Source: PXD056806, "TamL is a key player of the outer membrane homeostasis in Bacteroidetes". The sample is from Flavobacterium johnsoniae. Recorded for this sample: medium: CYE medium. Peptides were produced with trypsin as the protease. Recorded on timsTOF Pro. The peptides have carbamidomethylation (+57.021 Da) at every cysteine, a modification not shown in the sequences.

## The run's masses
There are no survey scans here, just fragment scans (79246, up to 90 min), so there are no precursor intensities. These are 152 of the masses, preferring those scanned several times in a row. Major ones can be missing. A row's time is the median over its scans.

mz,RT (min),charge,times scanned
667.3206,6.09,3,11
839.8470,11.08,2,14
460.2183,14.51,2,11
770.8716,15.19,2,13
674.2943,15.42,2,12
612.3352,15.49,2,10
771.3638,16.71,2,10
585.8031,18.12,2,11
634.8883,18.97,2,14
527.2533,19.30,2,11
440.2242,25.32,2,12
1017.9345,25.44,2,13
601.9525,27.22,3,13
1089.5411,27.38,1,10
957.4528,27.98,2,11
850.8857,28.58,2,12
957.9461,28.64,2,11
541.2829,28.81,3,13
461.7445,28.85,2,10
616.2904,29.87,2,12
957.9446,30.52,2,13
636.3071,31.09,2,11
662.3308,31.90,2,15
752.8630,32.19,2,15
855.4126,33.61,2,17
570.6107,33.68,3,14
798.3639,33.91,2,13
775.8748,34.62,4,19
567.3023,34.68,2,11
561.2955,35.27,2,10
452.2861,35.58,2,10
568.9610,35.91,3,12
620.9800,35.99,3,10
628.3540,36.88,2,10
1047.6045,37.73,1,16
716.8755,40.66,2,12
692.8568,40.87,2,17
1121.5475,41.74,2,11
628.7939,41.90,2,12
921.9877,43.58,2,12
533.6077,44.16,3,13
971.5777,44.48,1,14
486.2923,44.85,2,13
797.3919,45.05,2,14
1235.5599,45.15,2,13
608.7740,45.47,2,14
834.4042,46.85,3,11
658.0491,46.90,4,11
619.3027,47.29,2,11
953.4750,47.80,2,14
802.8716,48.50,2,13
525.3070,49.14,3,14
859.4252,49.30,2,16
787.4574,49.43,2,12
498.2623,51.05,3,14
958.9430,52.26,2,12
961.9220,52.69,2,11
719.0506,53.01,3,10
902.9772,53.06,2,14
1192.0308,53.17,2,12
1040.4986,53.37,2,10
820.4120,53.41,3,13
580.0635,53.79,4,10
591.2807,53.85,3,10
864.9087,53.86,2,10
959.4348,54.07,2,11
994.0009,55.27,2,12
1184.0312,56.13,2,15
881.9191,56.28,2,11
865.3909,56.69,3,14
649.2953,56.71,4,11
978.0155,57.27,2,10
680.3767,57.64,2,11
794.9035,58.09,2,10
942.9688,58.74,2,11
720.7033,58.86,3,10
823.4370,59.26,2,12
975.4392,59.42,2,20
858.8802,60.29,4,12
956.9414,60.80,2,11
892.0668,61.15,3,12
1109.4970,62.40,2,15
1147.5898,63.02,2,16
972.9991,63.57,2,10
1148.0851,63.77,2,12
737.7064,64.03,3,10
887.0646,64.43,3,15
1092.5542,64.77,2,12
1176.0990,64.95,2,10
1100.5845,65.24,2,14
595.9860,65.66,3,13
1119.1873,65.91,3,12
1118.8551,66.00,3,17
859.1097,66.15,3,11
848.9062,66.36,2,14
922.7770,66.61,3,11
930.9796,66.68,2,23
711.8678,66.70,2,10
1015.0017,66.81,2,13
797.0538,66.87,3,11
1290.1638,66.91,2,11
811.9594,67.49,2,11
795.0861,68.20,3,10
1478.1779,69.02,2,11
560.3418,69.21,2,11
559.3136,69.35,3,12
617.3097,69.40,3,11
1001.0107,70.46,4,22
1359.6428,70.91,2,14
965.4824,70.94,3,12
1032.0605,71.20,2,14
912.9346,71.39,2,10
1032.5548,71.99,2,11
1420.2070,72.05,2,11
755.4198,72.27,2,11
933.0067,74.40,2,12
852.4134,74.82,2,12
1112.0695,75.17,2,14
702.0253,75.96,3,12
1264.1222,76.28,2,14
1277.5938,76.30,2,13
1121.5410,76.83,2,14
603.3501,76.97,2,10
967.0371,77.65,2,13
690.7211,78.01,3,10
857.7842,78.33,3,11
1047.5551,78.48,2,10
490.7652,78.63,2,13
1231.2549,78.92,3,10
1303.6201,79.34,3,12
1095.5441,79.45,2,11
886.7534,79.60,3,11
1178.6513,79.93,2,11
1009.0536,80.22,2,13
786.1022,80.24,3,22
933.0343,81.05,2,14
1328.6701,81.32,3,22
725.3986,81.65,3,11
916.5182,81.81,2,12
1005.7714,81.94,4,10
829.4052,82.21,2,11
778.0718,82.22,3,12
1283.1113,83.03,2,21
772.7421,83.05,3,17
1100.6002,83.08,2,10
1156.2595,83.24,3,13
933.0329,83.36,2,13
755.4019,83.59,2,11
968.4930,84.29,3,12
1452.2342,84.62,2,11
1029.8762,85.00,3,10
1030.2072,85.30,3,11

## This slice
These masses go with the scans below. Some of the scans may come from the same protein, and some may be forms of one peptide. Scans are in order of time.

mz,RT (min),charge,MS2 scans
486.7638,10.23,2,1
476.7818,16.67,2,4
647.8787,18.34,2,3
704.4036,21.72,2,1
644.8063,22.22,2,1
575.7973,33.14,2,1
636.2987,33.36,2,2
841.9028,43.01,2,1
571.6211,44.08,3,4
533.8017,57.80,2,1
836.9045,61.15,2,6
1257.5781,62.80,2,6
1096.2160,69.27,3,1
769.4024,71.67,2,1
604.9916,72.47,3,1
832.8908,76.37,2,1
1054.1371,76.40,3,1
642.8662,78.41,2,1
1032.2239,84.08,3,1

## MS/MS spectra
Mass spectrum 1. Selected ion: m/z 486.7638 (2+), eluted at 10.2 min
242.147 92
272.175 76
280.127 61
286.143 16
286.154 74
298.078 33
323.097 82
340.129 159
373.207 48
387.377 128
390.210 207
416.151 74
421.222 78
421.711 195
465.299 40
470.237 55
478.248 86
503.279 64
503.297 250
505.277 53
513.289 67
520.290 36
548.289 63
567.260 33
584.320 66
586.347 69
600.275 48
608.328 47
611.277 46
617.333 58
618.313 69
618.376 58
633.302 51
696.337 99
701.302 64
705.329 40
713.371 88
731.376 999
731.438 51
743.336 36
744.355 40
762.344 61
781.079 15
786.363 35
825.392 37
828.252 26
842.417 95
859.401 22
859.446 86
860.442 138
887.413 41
Peak identities: 390.210 [y3] | 503.297 [y4] | 617.333 [y5] | 731.376 [y6] | 859.446 [y7] | 242.147 [b2] | 470.237 [b4] | 286.154 [y2-NH3] | 713.371 [y6-H2O] | 842.417 [y7-NH3] | 421.222 [y7-H2O(2+)] | 421.711 [y7-NH3(2+)] | 478.248 [p-NH3(2+)]
Putative peptide: LQNNLSQR
How sure: 99%

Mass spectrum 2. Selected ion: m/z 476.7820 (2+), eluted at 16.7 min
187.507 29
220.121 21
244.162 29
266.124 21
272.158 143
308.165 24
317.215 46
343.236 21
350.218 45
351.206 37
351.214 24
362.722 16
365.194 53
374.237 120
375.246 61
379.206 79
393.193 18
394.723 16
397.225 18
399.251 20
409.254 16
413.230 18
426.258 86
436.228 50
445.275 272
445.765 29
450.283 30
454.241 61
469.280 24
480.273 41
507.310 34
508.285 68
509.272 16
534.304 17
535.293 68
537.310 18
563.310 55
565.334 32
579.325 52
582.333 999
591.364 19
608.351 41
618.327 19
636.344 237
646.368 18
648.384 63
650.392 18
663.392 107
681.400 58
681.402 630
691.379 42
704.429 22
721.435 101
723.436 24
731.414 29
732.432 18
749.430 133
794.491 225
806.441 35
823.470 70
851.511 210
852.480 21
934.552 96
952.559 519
Peak identities: 317.215 [y3] | 374.237 [y4] | 445.275 [y5] | 582.333 [y6] | 681.402 [y7] | 794.491 [y8] | 851.511 [y9] | 426.258 [y9(2+)] | 272.158 [b3] | 508.285 [b5] | 579.325 [b6] | 636.344 [b7] | 749.430 [b8] | 806.441 [b9] | 618.327 [b7-H2O] | 731.414 [b8-H2O] | 394.723 [b9-H2O(2+)] | 244.162 [a3] | 608.351 [a7] | 721.435 [a8] | 952.559 [p] | 266.124 [internal HAG] | 350.218 [internal IVH] | 365.194 [internal VHAG] | 379.206 [internal HAGI]
Putative peptide: TGIVHAGIGK
How sure: 99%

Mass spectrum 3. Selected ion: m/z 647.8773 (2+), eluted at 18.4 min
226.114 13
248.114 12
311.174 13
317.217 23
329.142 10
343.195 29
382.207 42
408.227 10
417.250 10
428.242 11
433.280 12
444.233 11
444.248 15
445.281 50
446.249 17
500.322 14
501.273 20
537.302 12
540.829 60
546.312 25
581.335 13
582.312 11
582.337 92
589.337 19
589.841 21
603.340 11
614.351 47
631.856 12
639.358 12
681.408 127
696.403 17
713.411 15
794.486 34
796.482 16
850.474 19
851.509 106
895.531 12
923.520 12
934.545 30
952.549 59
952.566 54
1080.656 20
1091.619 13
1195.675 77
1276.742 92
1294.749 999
Compared with scan 2, the neutral mass is about 342.19 Da heavier. Shared peaks include scan 2's y3, y5, y6, y7, y8 and y9. Shifted by that mass: scan 2's b3 to 614.351 (b6 here), b5 to 850.474 (b8 here), b8 to 1091.619 (b11 here).
Peak identities: 317.217 [y3] | 445.281 [y5] | 582.337 [y6] | 681.408 [y7] | 794.486 [y8] | 851.509 [y9] | 952.549 [y10] | 1080.656 [y11] | 540.829 [y11(2+)] | 1195.675 [y12] | 343.195 [b3] | 444.248 [b4] | 501.273 [b5] | 614.351 [b6] | 713.411 [b7] | 850.474 [b8] | 1091.619 [b11] | 546.312 [b11(2+)] | 934.545 [y10-H2O] | 589.337 [y12-H2O(2+)] | 589.841 [y12-NH3(2+)] | 696.403 [b7-NH3] | 537.302 [b11-H2O(2+)] | 639.358 [p-NH3(2+)] | 1294.749 [p]
Putative peptide: VDKTGIVHAGIGK
How sure: 99%

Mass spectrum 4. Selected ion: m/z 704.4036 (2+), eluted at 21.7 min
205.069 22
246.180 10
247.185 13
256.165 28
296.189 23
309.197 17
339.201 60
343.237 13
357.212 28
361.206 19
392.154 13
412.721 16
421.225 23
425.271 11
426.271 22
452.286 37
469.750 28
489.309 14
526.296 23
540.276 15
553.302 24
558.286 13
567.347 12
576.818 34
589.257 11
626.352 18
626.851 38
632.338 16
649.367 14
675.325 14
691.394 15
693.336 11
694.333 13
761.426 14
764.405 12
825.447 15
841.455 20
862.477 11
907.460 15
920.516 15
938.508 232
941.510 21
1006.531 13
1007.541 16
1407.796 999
Peak identities: 246.180 [y2] | 361.206 [y3] | 489.309 [y4] | 841.455 [y8] | 421.225 [y8(2+)] | 938.508 [y9] | 469.750 [y9(2+)] | 526.296 [y10(2+)] | 576.818 [y11(2+)] | 626.352 [y12(2+)] | 256.165 [b3] | 357.212 [b4] | 567.347 [b6] | 761.426 [b8] | 862.477 [b9] | 412.721 [y8-NH3(2+)] | 339.201 [b4-H2O] | 452.286 [b5-H2O] | 1407.796 [p]
Putative peptide: GVVTLPHGTGKDVK
How sure: 99%

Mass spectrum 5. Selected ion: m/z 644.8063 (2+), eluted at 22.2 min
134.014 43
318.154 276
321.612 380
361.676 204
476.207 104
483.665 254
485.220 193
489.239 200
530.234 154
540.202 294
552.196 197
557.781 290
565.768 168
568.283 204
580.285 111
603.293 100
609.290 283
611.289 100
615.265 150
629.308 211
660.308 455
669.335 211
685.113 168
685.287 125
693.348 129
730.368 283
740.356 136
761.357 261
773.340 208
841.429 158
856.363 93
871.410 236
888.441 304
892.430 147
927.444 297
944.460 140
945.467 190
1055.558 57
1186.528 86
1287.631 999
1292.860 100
Peak identities: 489.239 [y4] | 603.293 [y5] | 660.308 [y6] | 944.460 [y9] | 565.768 [y10(2+)] | 609.290 [y11(2+)] | 530.234 [b5] | 629.308 [b6] | 927.444 [y9-NH3] | 611.289 [b6-H2O]
Putative peptide: ASWGQVGNQ[Deamidated]NAR
How sure: 60%
Lower-ranked matches: ASWGQVGNQN[Deamidated]AR (prob. 25%); ASWGQVGN[Deamidated]QNAR (prob. 10%)
The peaks do not settle the modification site.

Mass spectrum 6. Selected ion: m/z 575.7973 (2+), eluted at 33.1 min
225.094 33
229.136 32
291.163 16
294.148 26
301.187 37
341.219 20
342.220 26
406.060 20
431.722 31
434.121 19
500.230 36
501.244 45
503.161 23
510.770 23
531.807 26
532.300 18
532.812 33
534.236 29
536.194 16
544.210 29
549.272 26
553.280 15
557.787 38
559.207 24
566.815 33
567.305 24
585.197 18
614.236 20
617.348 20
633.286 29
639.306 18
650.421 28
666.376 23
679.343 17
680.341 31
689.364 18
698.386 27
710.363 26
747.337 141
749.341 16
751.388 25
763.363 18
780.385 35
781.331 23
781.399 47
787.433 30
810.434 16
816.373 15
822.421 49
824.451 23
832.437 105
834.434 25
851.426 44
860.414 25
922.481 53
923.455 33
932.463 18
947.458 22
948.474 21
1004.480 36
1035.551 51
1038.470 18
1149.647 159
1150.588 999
Peak identities: 291.163 [y3] | 617.348 [y6] | 1035.551 [y9] | 534.236 [b4] | 633.286 [b5] | 747.337 [b6] | 860.414 [b7] | 947.458 [b8] | 1004.480 [b9] | 431.722 [y8-NH3(2+)]
Putative peptide: DRFDVNISGK
How sure: 90%

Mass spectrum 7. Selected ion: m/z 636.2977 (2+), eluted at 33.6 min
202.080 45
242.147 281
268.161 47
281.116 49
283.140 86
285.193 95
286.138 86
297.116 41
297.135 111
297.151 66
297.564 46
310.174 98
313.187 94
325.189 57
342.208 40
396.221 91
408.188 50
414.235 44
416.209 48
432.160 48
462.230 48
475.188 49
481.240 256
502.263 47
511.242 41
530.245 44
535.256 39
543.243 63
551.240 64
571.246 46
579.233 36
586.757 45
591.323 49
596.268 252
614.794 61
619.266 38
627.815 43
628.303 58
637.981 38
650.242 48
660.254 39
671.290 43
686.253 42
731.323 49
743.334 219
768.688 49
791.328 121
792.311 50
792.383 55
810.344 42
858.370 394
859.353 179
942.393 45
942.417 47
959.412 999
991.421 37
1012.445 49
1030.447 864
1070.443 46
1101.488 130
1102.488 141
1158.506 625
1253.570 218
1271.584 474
Peak identities: 310.174 [y2] | 481.240 [y4] | 596.268 [y5] | 743.334 [y6] | 858.370 [y7] | 959.412 [y8] | 1030.447 [y9] | 1101.488 [y10] | 551.240 [y10(2+)] | 1158.506 [y11] | 242.147 [b3] | 313.187 [b4] | 414.235 [b5] | 942.393 [y8-NH3] | 1012.445 [y9-H2O] | 571.246 [y11-NH3(2+)] | 396.221 [b5-H2O] | 285.193 [a4] | 1271.584 [p] | 1102.488 [y10 13C]
Putative peptide: IGAATDFDGNYK
How sure: 99%

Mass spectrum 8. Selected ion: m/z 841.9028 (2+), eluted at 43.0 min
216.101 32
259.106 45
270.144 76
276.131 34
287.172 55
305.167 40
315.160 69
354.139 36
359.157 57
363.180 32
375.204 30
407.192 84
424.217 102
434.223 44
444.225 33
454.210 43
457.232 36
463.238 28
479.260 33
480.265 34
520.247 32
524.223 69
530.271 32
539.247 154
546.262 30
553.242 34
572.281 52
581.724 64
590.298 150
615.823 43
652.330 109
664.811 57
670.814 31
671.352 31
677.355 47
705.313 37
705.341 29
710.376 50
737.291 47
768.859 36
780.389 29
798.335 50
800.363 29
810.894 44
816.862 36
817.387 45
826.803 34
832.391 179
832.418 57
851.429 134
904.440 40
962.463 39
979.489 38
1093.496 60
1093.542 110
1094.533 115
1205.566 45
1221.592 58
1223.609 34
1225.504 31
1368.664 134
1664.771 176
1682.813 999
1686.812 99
Peak identities: 424.217 [y3] | 539.247 [y4] | 652.330 [y5] | 780.389 [y6] | 851.429 [y7] | 979.489 [y8] | 1093.542 [y9] | 1221.592 [y10] | 1368.664 [y11] | 216.101 [b3] | 315.160 [b4] | 590.298 [b6] | 832.391 [b8] | 407.192 [y3-NH3] | 962.463 [y8-NH3] | 444.225 [b5-H2O] | 572.281 [b6-H2O] | 287.172 [a4] | 1682.813 [p] | 375.204 [internal VFQ]
Putative peptide: TGGVFQNQAQIDNYK
How sure: 90%

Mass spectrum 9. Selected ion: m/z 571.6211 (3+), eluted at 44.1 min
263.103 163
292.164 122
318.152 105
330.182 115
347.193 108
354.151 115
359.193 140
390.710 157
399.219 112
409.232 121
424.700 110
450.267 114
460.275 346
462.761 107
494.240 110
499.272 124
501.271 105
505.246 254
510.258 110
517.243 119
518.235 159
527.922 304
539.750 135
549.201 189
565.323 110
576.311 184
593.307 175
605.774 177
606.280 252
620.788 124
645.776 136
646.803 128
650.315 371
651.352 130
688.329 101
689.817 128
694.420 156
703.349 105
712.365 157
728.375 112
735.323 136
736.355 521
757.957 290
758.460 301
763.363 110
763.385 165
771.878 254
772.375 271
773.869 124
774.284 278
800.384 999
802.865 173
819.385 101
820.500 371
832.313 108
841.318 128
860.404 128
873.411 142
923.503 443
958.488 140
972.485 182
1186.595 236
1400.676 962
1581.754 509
Peak identities: 347.193 [y3] | 460.275 [y4] | 650.315 [y11(2+)] | 1400.676 [y12] | 736.355 [y13(2+)] | 771.878 [y14(2+)] | 800.384 [y15(2+)] | 510.258 [y9-H2O(2+)] | 763.363 [y14-NH3(2+)] | 1581.754 [y15-H2O] | 772.375 [y14(2+) 13C]
Putative peptide: IGAATDFDGNYKIEAK
How sure: 90%

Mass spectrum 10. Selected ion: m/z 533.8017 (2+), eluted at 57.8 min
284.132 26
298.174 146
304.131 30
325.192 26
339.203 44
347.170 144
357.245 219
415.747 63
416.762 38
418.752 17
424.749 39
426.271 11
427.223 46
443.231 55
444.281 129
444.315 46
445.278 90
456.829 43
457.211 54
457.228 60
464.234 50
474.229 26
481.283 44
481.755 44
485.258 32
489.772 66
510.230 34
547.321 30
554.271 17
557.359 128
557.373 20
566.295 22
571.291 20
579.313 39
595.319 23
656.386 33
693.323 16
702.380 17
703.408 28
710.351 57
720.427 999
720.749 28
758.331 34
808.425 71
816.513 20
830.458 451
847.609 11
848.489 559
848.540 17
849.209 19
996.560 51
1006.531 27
Peak identities: 357.245 [y3] | 444.281 [y4] | 557.359 [y5] | 720.427 [y6] | 848.489 [y7] | 424.749 [y7(2+)] | 347.170 [b3] | 510.230 [b4] | 710.351 [b6] | 426.271 [y4-H2O] | 703.408 [y6-NH3] | 415.747 [y7-H2O(2+)] | 489.772 [y8-NH3(2+)] | 693.323 [b6-NH3] | 298.174 [internal LSP]
Putative peptide: AFQYLSPIK
How sure: 99%

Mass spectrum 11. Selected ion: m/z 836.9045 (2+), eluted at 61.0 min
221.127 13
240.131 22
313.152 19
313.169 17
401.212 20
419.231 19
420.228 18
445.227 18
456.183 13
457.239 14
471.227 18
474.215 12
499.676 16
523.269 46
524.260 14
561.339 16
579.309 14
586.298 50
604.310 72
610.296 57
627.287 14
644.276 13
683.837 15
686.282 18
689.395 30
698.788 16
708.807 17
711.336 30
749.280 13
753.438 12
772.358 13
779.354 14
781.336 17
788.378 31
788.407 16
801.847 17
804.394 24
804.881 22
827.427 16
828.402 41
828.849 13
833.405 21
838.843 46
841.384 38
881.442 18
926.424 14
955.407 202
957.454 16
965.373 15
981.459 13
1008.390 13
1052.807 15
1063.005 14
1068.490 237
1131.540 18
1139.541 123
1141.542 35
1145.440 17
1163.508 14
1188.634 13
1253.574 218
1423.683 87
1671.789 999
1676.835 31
Peak identities: nothing assigned
Putative peptide: no peptide assigned
Some peaks fit a peptide that may have been co-isolated: TFGINALDETSGYQR, charge 2, m/z 836.40; its peaks: 419.231 [b4] | 604.310 [b6] | 610.296 [y5] | 955.407 [y8] | 1068.490 [y9] | 1253.574 [y11] | 1423.683 [y13]

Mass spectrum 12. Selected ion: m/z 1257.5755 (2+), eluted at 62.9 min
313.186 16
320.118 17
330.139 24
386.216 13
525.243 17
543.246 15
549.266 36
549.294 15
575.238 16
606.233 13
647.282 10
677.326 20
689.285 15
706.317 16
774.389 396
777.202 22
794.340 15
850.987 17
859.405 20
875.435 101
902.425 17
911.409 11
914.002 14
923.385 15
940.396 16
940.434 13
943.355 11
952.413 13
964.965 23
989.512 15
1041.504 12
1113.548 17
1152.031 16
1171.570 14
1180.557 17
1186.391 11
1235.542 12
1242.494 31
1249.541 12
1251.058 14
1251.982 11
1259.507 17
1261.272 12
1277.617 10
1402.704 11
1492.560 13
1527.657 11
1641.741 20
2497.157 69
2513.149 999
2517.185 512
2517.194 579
Peak identities: 386.216 [y3] | 677.326 [y6] | 774.389 [y7] | 875.435 [y8] | 1402.704 [y13] | 543.246 [b5] | 706.317 [b6] | 940.434 [b8] | 525.243 [b5-H2O] | 689.285 [b6-NH3] | 923.385 [b8-NH3]
Putative peptide: VNNTNYSFGDEEGVLTPGAYPNR
How sure: 90%

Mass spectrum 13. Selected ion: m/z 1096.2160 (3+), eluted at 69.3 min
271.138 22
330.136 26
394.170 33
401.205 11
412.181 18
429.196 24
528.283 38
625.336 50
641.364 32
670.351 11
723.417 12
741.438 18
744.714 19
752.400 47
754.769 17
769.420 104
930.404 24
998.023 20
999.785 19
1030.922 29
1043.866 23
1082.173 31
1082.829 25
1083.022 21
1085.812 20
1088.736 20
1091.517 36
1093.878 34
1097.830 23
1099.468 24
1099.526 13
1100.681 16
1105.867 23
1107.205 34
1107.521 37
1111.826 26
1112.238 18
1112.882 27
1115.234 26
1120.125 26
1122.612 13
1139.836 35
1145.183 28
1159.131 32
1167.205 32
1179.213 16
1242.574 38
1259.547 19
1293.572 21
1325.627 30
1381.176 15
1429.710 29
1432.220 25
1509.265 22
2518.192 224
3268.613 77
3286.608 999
Peak identities: 1293.572 [y12] | 1083.022 [y20(2+)] | 2518.192 [y24] | 1429.710 [y27(2+)] | 330.136 [b4] | 528.283 [b6] | 641.364 [b7] | 769.420 [b8] | 1122.612 [b12] | 412.181 [b5-NH3] | 752.400 [b8-NH3] | 3286.608 [p] | 271.138 [internal NGV] | 401.205 [internal IDAT]
Putative peptide: SANGVVLQPNAAPGDIIYVNTN[Deamidated]GDDKIDATDK
How sure: 55%

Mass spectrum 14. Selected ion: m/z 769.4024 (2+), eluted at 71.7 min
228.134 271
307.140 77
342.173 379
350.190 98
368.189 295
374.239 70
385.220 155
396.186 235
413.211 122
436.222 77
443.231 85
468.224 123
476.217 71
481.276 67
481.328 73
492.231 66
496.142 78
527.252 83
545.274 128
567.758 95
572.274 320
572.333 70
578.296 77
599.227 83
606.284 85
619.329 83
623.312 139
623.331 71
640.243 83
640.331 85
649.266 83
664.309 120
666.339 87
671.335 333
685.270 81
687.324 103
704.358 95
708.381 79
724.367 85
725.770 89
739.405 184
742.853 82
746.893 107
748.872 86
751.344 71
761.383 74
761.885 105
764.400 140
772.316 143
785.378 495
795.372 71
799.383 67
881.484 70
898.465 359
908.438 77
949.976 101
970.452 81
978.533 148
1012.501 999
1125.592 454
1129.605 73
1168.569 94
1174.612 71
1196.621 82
Peak identities: 572.274 [y4] | 671.335 [y5] | 785.378 [y6] | 898.465 [y7] | 1012.501 [y8] | 1125.592 [y9] | 1196.621 [y10] | 228.134 [b2] | 342.173 [b3] | 413.211 [b4] | 640.331 [b6] | 704.358 [y12-NH3(2+)] | 396.186 [b4-NH3] | 623.312 [b6-NH3]
Putative peptide: LNNALNLNVDFYK
How sure: 99%

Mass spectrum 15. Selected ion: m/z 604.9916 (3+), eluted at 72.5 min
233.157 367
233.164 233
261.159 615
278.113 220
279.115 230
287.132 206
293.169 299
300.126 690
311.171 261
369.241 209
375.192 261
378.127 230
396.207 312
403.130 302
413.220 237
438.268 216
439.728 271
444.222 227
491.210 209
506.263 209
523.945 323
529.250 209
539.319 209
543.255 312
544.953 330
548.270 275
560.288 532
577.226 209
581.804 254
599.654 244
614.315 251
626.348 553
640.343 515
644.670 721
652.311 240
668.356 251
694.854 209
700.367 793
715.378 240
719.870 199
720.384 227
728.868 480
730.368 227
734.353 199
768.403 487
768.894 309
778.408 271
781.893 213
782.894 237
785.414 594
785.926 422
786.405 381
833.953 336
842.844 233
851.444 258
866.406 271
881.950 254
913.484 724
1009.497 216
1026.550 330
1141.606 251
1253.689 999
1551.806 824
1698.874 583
Peak identities: 438.268 [y3] | 293.169 [y4(2+)] | 700.367 [y5] | 913.484 [y7] | 1026.550 [y8] | 1253.689 [y10] | 261.159 [b2] | 560.288 [b5] | 768.403 [y13-NH3(2+)] | 543.255 [b5-NH3] | 233.164 [a2]
Putative peptide: FLNNALNLNVDFYKK
How sure: 99%

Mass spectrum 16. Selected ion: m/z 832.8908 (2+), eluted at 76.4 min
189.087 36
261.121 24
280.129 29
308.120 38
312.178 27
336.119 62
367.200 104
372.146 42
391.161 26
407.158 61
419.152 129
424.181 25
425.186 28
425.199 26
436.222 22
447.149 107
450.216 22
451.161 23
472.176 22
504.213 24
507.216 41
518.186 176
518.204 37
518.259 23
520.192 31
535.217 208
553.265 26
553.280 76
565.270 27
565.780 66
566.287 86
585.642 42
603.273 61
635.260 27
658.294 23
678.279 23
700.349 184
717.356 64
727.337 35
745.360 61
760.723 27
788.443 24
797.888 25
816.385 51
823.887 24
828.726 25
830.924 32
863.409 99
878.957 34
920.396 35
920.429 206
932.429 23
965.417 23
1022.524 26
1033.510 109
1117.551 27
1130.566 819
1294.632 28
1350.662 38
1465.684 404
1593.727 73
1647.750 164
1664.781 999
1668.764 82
Peak identities: 367.200 [y3] | 553.280 [y4] | 700.349 [y5] | 863.409 [y6] | 920.429 [y7] | 1033.510 [y8] | 1130.566 [y9] | 565.780 [y9(2+)] | 1350.662 [y11] | 1465.684 [y12] | 1593.727 [y13] | 372.146 [b4] | 535.217 [b5] | 745.360 [b7] | 965.417 [b9] | 518.186 [b5-NH3] | 727.337 [b7-H2O] | 717.356 [a7] | 823.887 [p-H2O(2+)] | 1664.781 [p] | 261.121 [internal YP] | 336.119 [internal N[Deamidated]GY] | 566.287 [y9(2+) 13C]
Putative peptide: AQN[Deamidated]GYPLGYFWGYK
How sure: 98%

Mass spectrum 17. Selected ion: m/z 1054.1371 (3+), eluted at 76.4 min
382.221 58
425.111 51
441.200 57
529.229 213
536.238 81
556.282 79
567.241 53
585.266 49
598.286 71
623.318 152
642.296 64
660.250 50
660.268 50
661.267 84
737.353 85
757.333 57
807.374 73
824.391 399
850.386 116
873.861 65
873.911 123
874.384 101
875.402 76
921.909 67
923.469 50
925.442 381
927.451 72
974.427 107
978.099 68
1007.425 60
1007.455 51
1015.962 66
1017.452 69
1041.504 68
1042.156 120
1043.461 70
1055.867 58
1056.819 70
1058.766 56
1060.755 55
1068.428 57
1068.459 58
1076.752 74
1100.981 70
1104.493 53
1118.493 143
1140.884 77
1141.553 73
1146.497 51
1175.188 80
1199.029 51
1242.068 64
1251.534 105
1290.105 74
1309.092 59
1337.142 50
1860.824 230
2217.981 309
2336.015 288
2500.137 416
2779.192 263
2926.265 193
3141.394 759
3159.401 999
Peak identities: 623.318 [y5] | 737.353 [y6] | 824.391 [y7] | 925.442 [y8] | 2500.137 [y21] | 529.229 [b5] | 660.268 [b6] | 757.333 [b7] | 1860.824 [b16] | 974.427 [b17(2+)] | 2336.015 [b20] | 2779.192 [b24] | 2926.265 [b25] | 807.374 [y7-NH3] | 1242.068 [y21-NH3(2+)] | 921.909 [b16-H2O(2+)] | 1015.962 [b18-H2O(2+)] | 2217.981 [b19-NH3] | 3159.401 [p] | 661.267 [b6 13C]
Putative peptide: DIDNAMPWDKIDPADYSTWTSNQNFSK picked at isotope +1
How sure: 90%

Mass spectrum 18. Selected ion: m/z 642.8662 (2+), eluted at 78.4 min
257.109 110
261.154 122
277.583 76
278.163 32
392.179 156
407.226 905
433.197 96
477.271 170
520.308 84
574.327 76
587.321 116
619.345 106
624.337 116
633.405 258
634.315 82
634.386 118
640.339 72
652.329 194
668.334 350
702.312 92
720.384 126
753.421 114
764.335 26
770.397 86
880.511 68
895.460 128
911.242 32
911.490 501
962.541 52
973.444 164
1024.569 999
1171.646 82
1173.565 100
Peak identities: 407.226 [y3] | 520.308 [y4] | 633.405 [y5] | 911.490 [y7] | 1024.569 [y8] | 1171.646 [y9] | 652.329 [b5] | 634.315 [b5-H2O] | 624.337 [a5] | 392.179 [internal LDY]
Putative peptide: IFLDYLIYPK
How sure: 99%

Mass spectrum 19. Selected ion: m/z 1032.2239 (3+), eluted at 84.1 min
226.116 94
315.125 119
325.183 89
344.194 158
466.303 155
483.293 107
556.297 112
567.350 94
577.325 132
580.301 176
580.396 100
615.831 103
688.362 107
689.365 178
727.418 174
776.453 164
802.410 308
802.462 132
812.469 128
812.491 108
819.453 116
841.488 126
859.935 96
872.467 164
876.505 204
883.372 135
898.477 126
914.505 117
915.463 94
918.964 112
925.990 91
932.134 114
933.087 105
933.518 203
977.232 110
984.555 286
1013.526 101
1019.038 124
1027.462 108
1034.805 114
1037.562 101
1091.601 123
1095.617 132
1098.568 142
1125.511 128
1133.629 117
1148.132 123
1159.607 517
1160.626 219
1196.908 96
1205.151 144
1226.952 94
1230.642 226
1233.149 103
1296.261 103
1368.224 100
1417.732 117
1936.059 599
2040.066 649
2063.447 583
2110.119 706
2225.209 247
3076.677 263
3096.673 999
Peak identities: 688.362 [y7] | 802.410 [y8] | 1159.607 [y11] | 580.301 [y11(2+)] | 1230.642 [y12] | 615.831 [y12(2+)] | 915.463 [y19(2+)] | 2040.066 [y21] | 344.194 [b3] | 984.555 [b8] | 1936.059 [b19] | 1368.224 [b27(2+)] | 1417.732 [b28(2+)] | 898.477 [y9-NH3] | 1160.626 [y24-NH3(2+)] | 1037.562 [b9-H2O] | 802.462 [b15-H2O(2+)] | 567.350 [internal PILATA]
Putative peptide: TNKDWLILAPILATAGADAPFINGGDVVNK
How sure: 90%

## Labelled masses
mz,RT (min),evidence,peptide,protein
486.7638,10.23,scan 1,LQNNLSQR,alanine dehydrogenase (A0A1M6TTI4)
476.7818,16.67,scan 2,TGIVHAGIGK,rplA
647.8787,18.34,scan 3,VDKTGIVHAGIGK,rplA
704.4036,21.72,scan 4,GVVTLPHGTGKDVK,rplA
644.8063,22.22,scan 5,ASWGQVGNQ[Deamidated]NAR (site uncertain),SusC-like TonB-dependent receptor (A5FLW0)
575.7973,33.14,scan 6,DRFDVNISGK,Carboxyl-terminal processing protease (A0A1M5GQG6)
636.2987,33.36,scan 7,IGAATDFDGNYK,SusC-like TonB-dependent receptor (A5FLW0)
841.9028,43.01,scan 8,TGGVFQNQAQIDNYK,SusC-like TonB-dependent receptor (A5FLW0)
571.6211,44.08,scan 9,IGAATDFDGNYKIEAK,SusC-like TonB-dependent receptor (A5FLW0)
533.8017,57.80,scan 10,AFQYLSPIK,SusC-like TonB-dependent receptor (A5FLW0)
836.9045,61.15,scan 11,unassigned,-
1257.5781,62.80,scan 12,VNNTNYSFGDEEGVLTPGAYPNR,SusC-like TonB-dependent receptor (A5FLW0)
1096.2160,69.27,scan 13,SANGVVLQPNAAPGDIIYVNTN[Deamidated]GDDKIDATDK (uncertain),"SusC-like TonB-dependent receptor (A5FLW0), if the peptide is right"
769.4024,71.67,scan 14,LNNALNLNVDFYK,SusC-like TonB-dependent receptor (A5FLW0)
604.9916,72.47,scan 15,FLNNALNLNVDFYKK,SusC-like TonB-dependent receptor (A5FLW0)
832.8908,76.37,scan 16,AQN[Deamidated]GYPLGYFWGYK,SusC-like TonB-dependent receptor (A5FLW0)
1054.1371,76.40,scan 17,DIDNAMPWDKIDPADYSTWTSNQNFSK picked at isotope +1,Carboxyl-terminal processing protease (A0A1M5GQG6)
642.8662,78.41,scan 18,IFLDYLIYPK,Phosphoglycerol transferase MdoB (A0A1M5JMP2)
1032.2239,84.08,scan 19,TNKDWLILAPILATAGADAPFINGGDVVNK,SusC-like TonB-dependent receptor (A5FLW0)

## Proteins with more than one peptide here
- Scans 2, 3 and 4: 3 peptides of Large ribosomal subunit protein uL1 (rplA, A5FIJ0). These scans cover residues 61-74 and 165-177 of its 229 residues.
- Scans 5, 7, 8, 9, 10, 12, 14, 15, 16 and 19: 10 peptides of SusC-like TonB-dependent receptor (Fjoh_0782, A5FLW0). These scans cover residues 62-77, 644-687, 709-753 and 810-838 of its 1043 residues. Scan 13 may belong here too.
- Scans 6 and 17: 2 peptides of Carboxyl-terminal processing protease (SAMN05444388_101511, A0A1M5GQG6). These scans cover residues 257-266 and 569-595 of its 727 residues.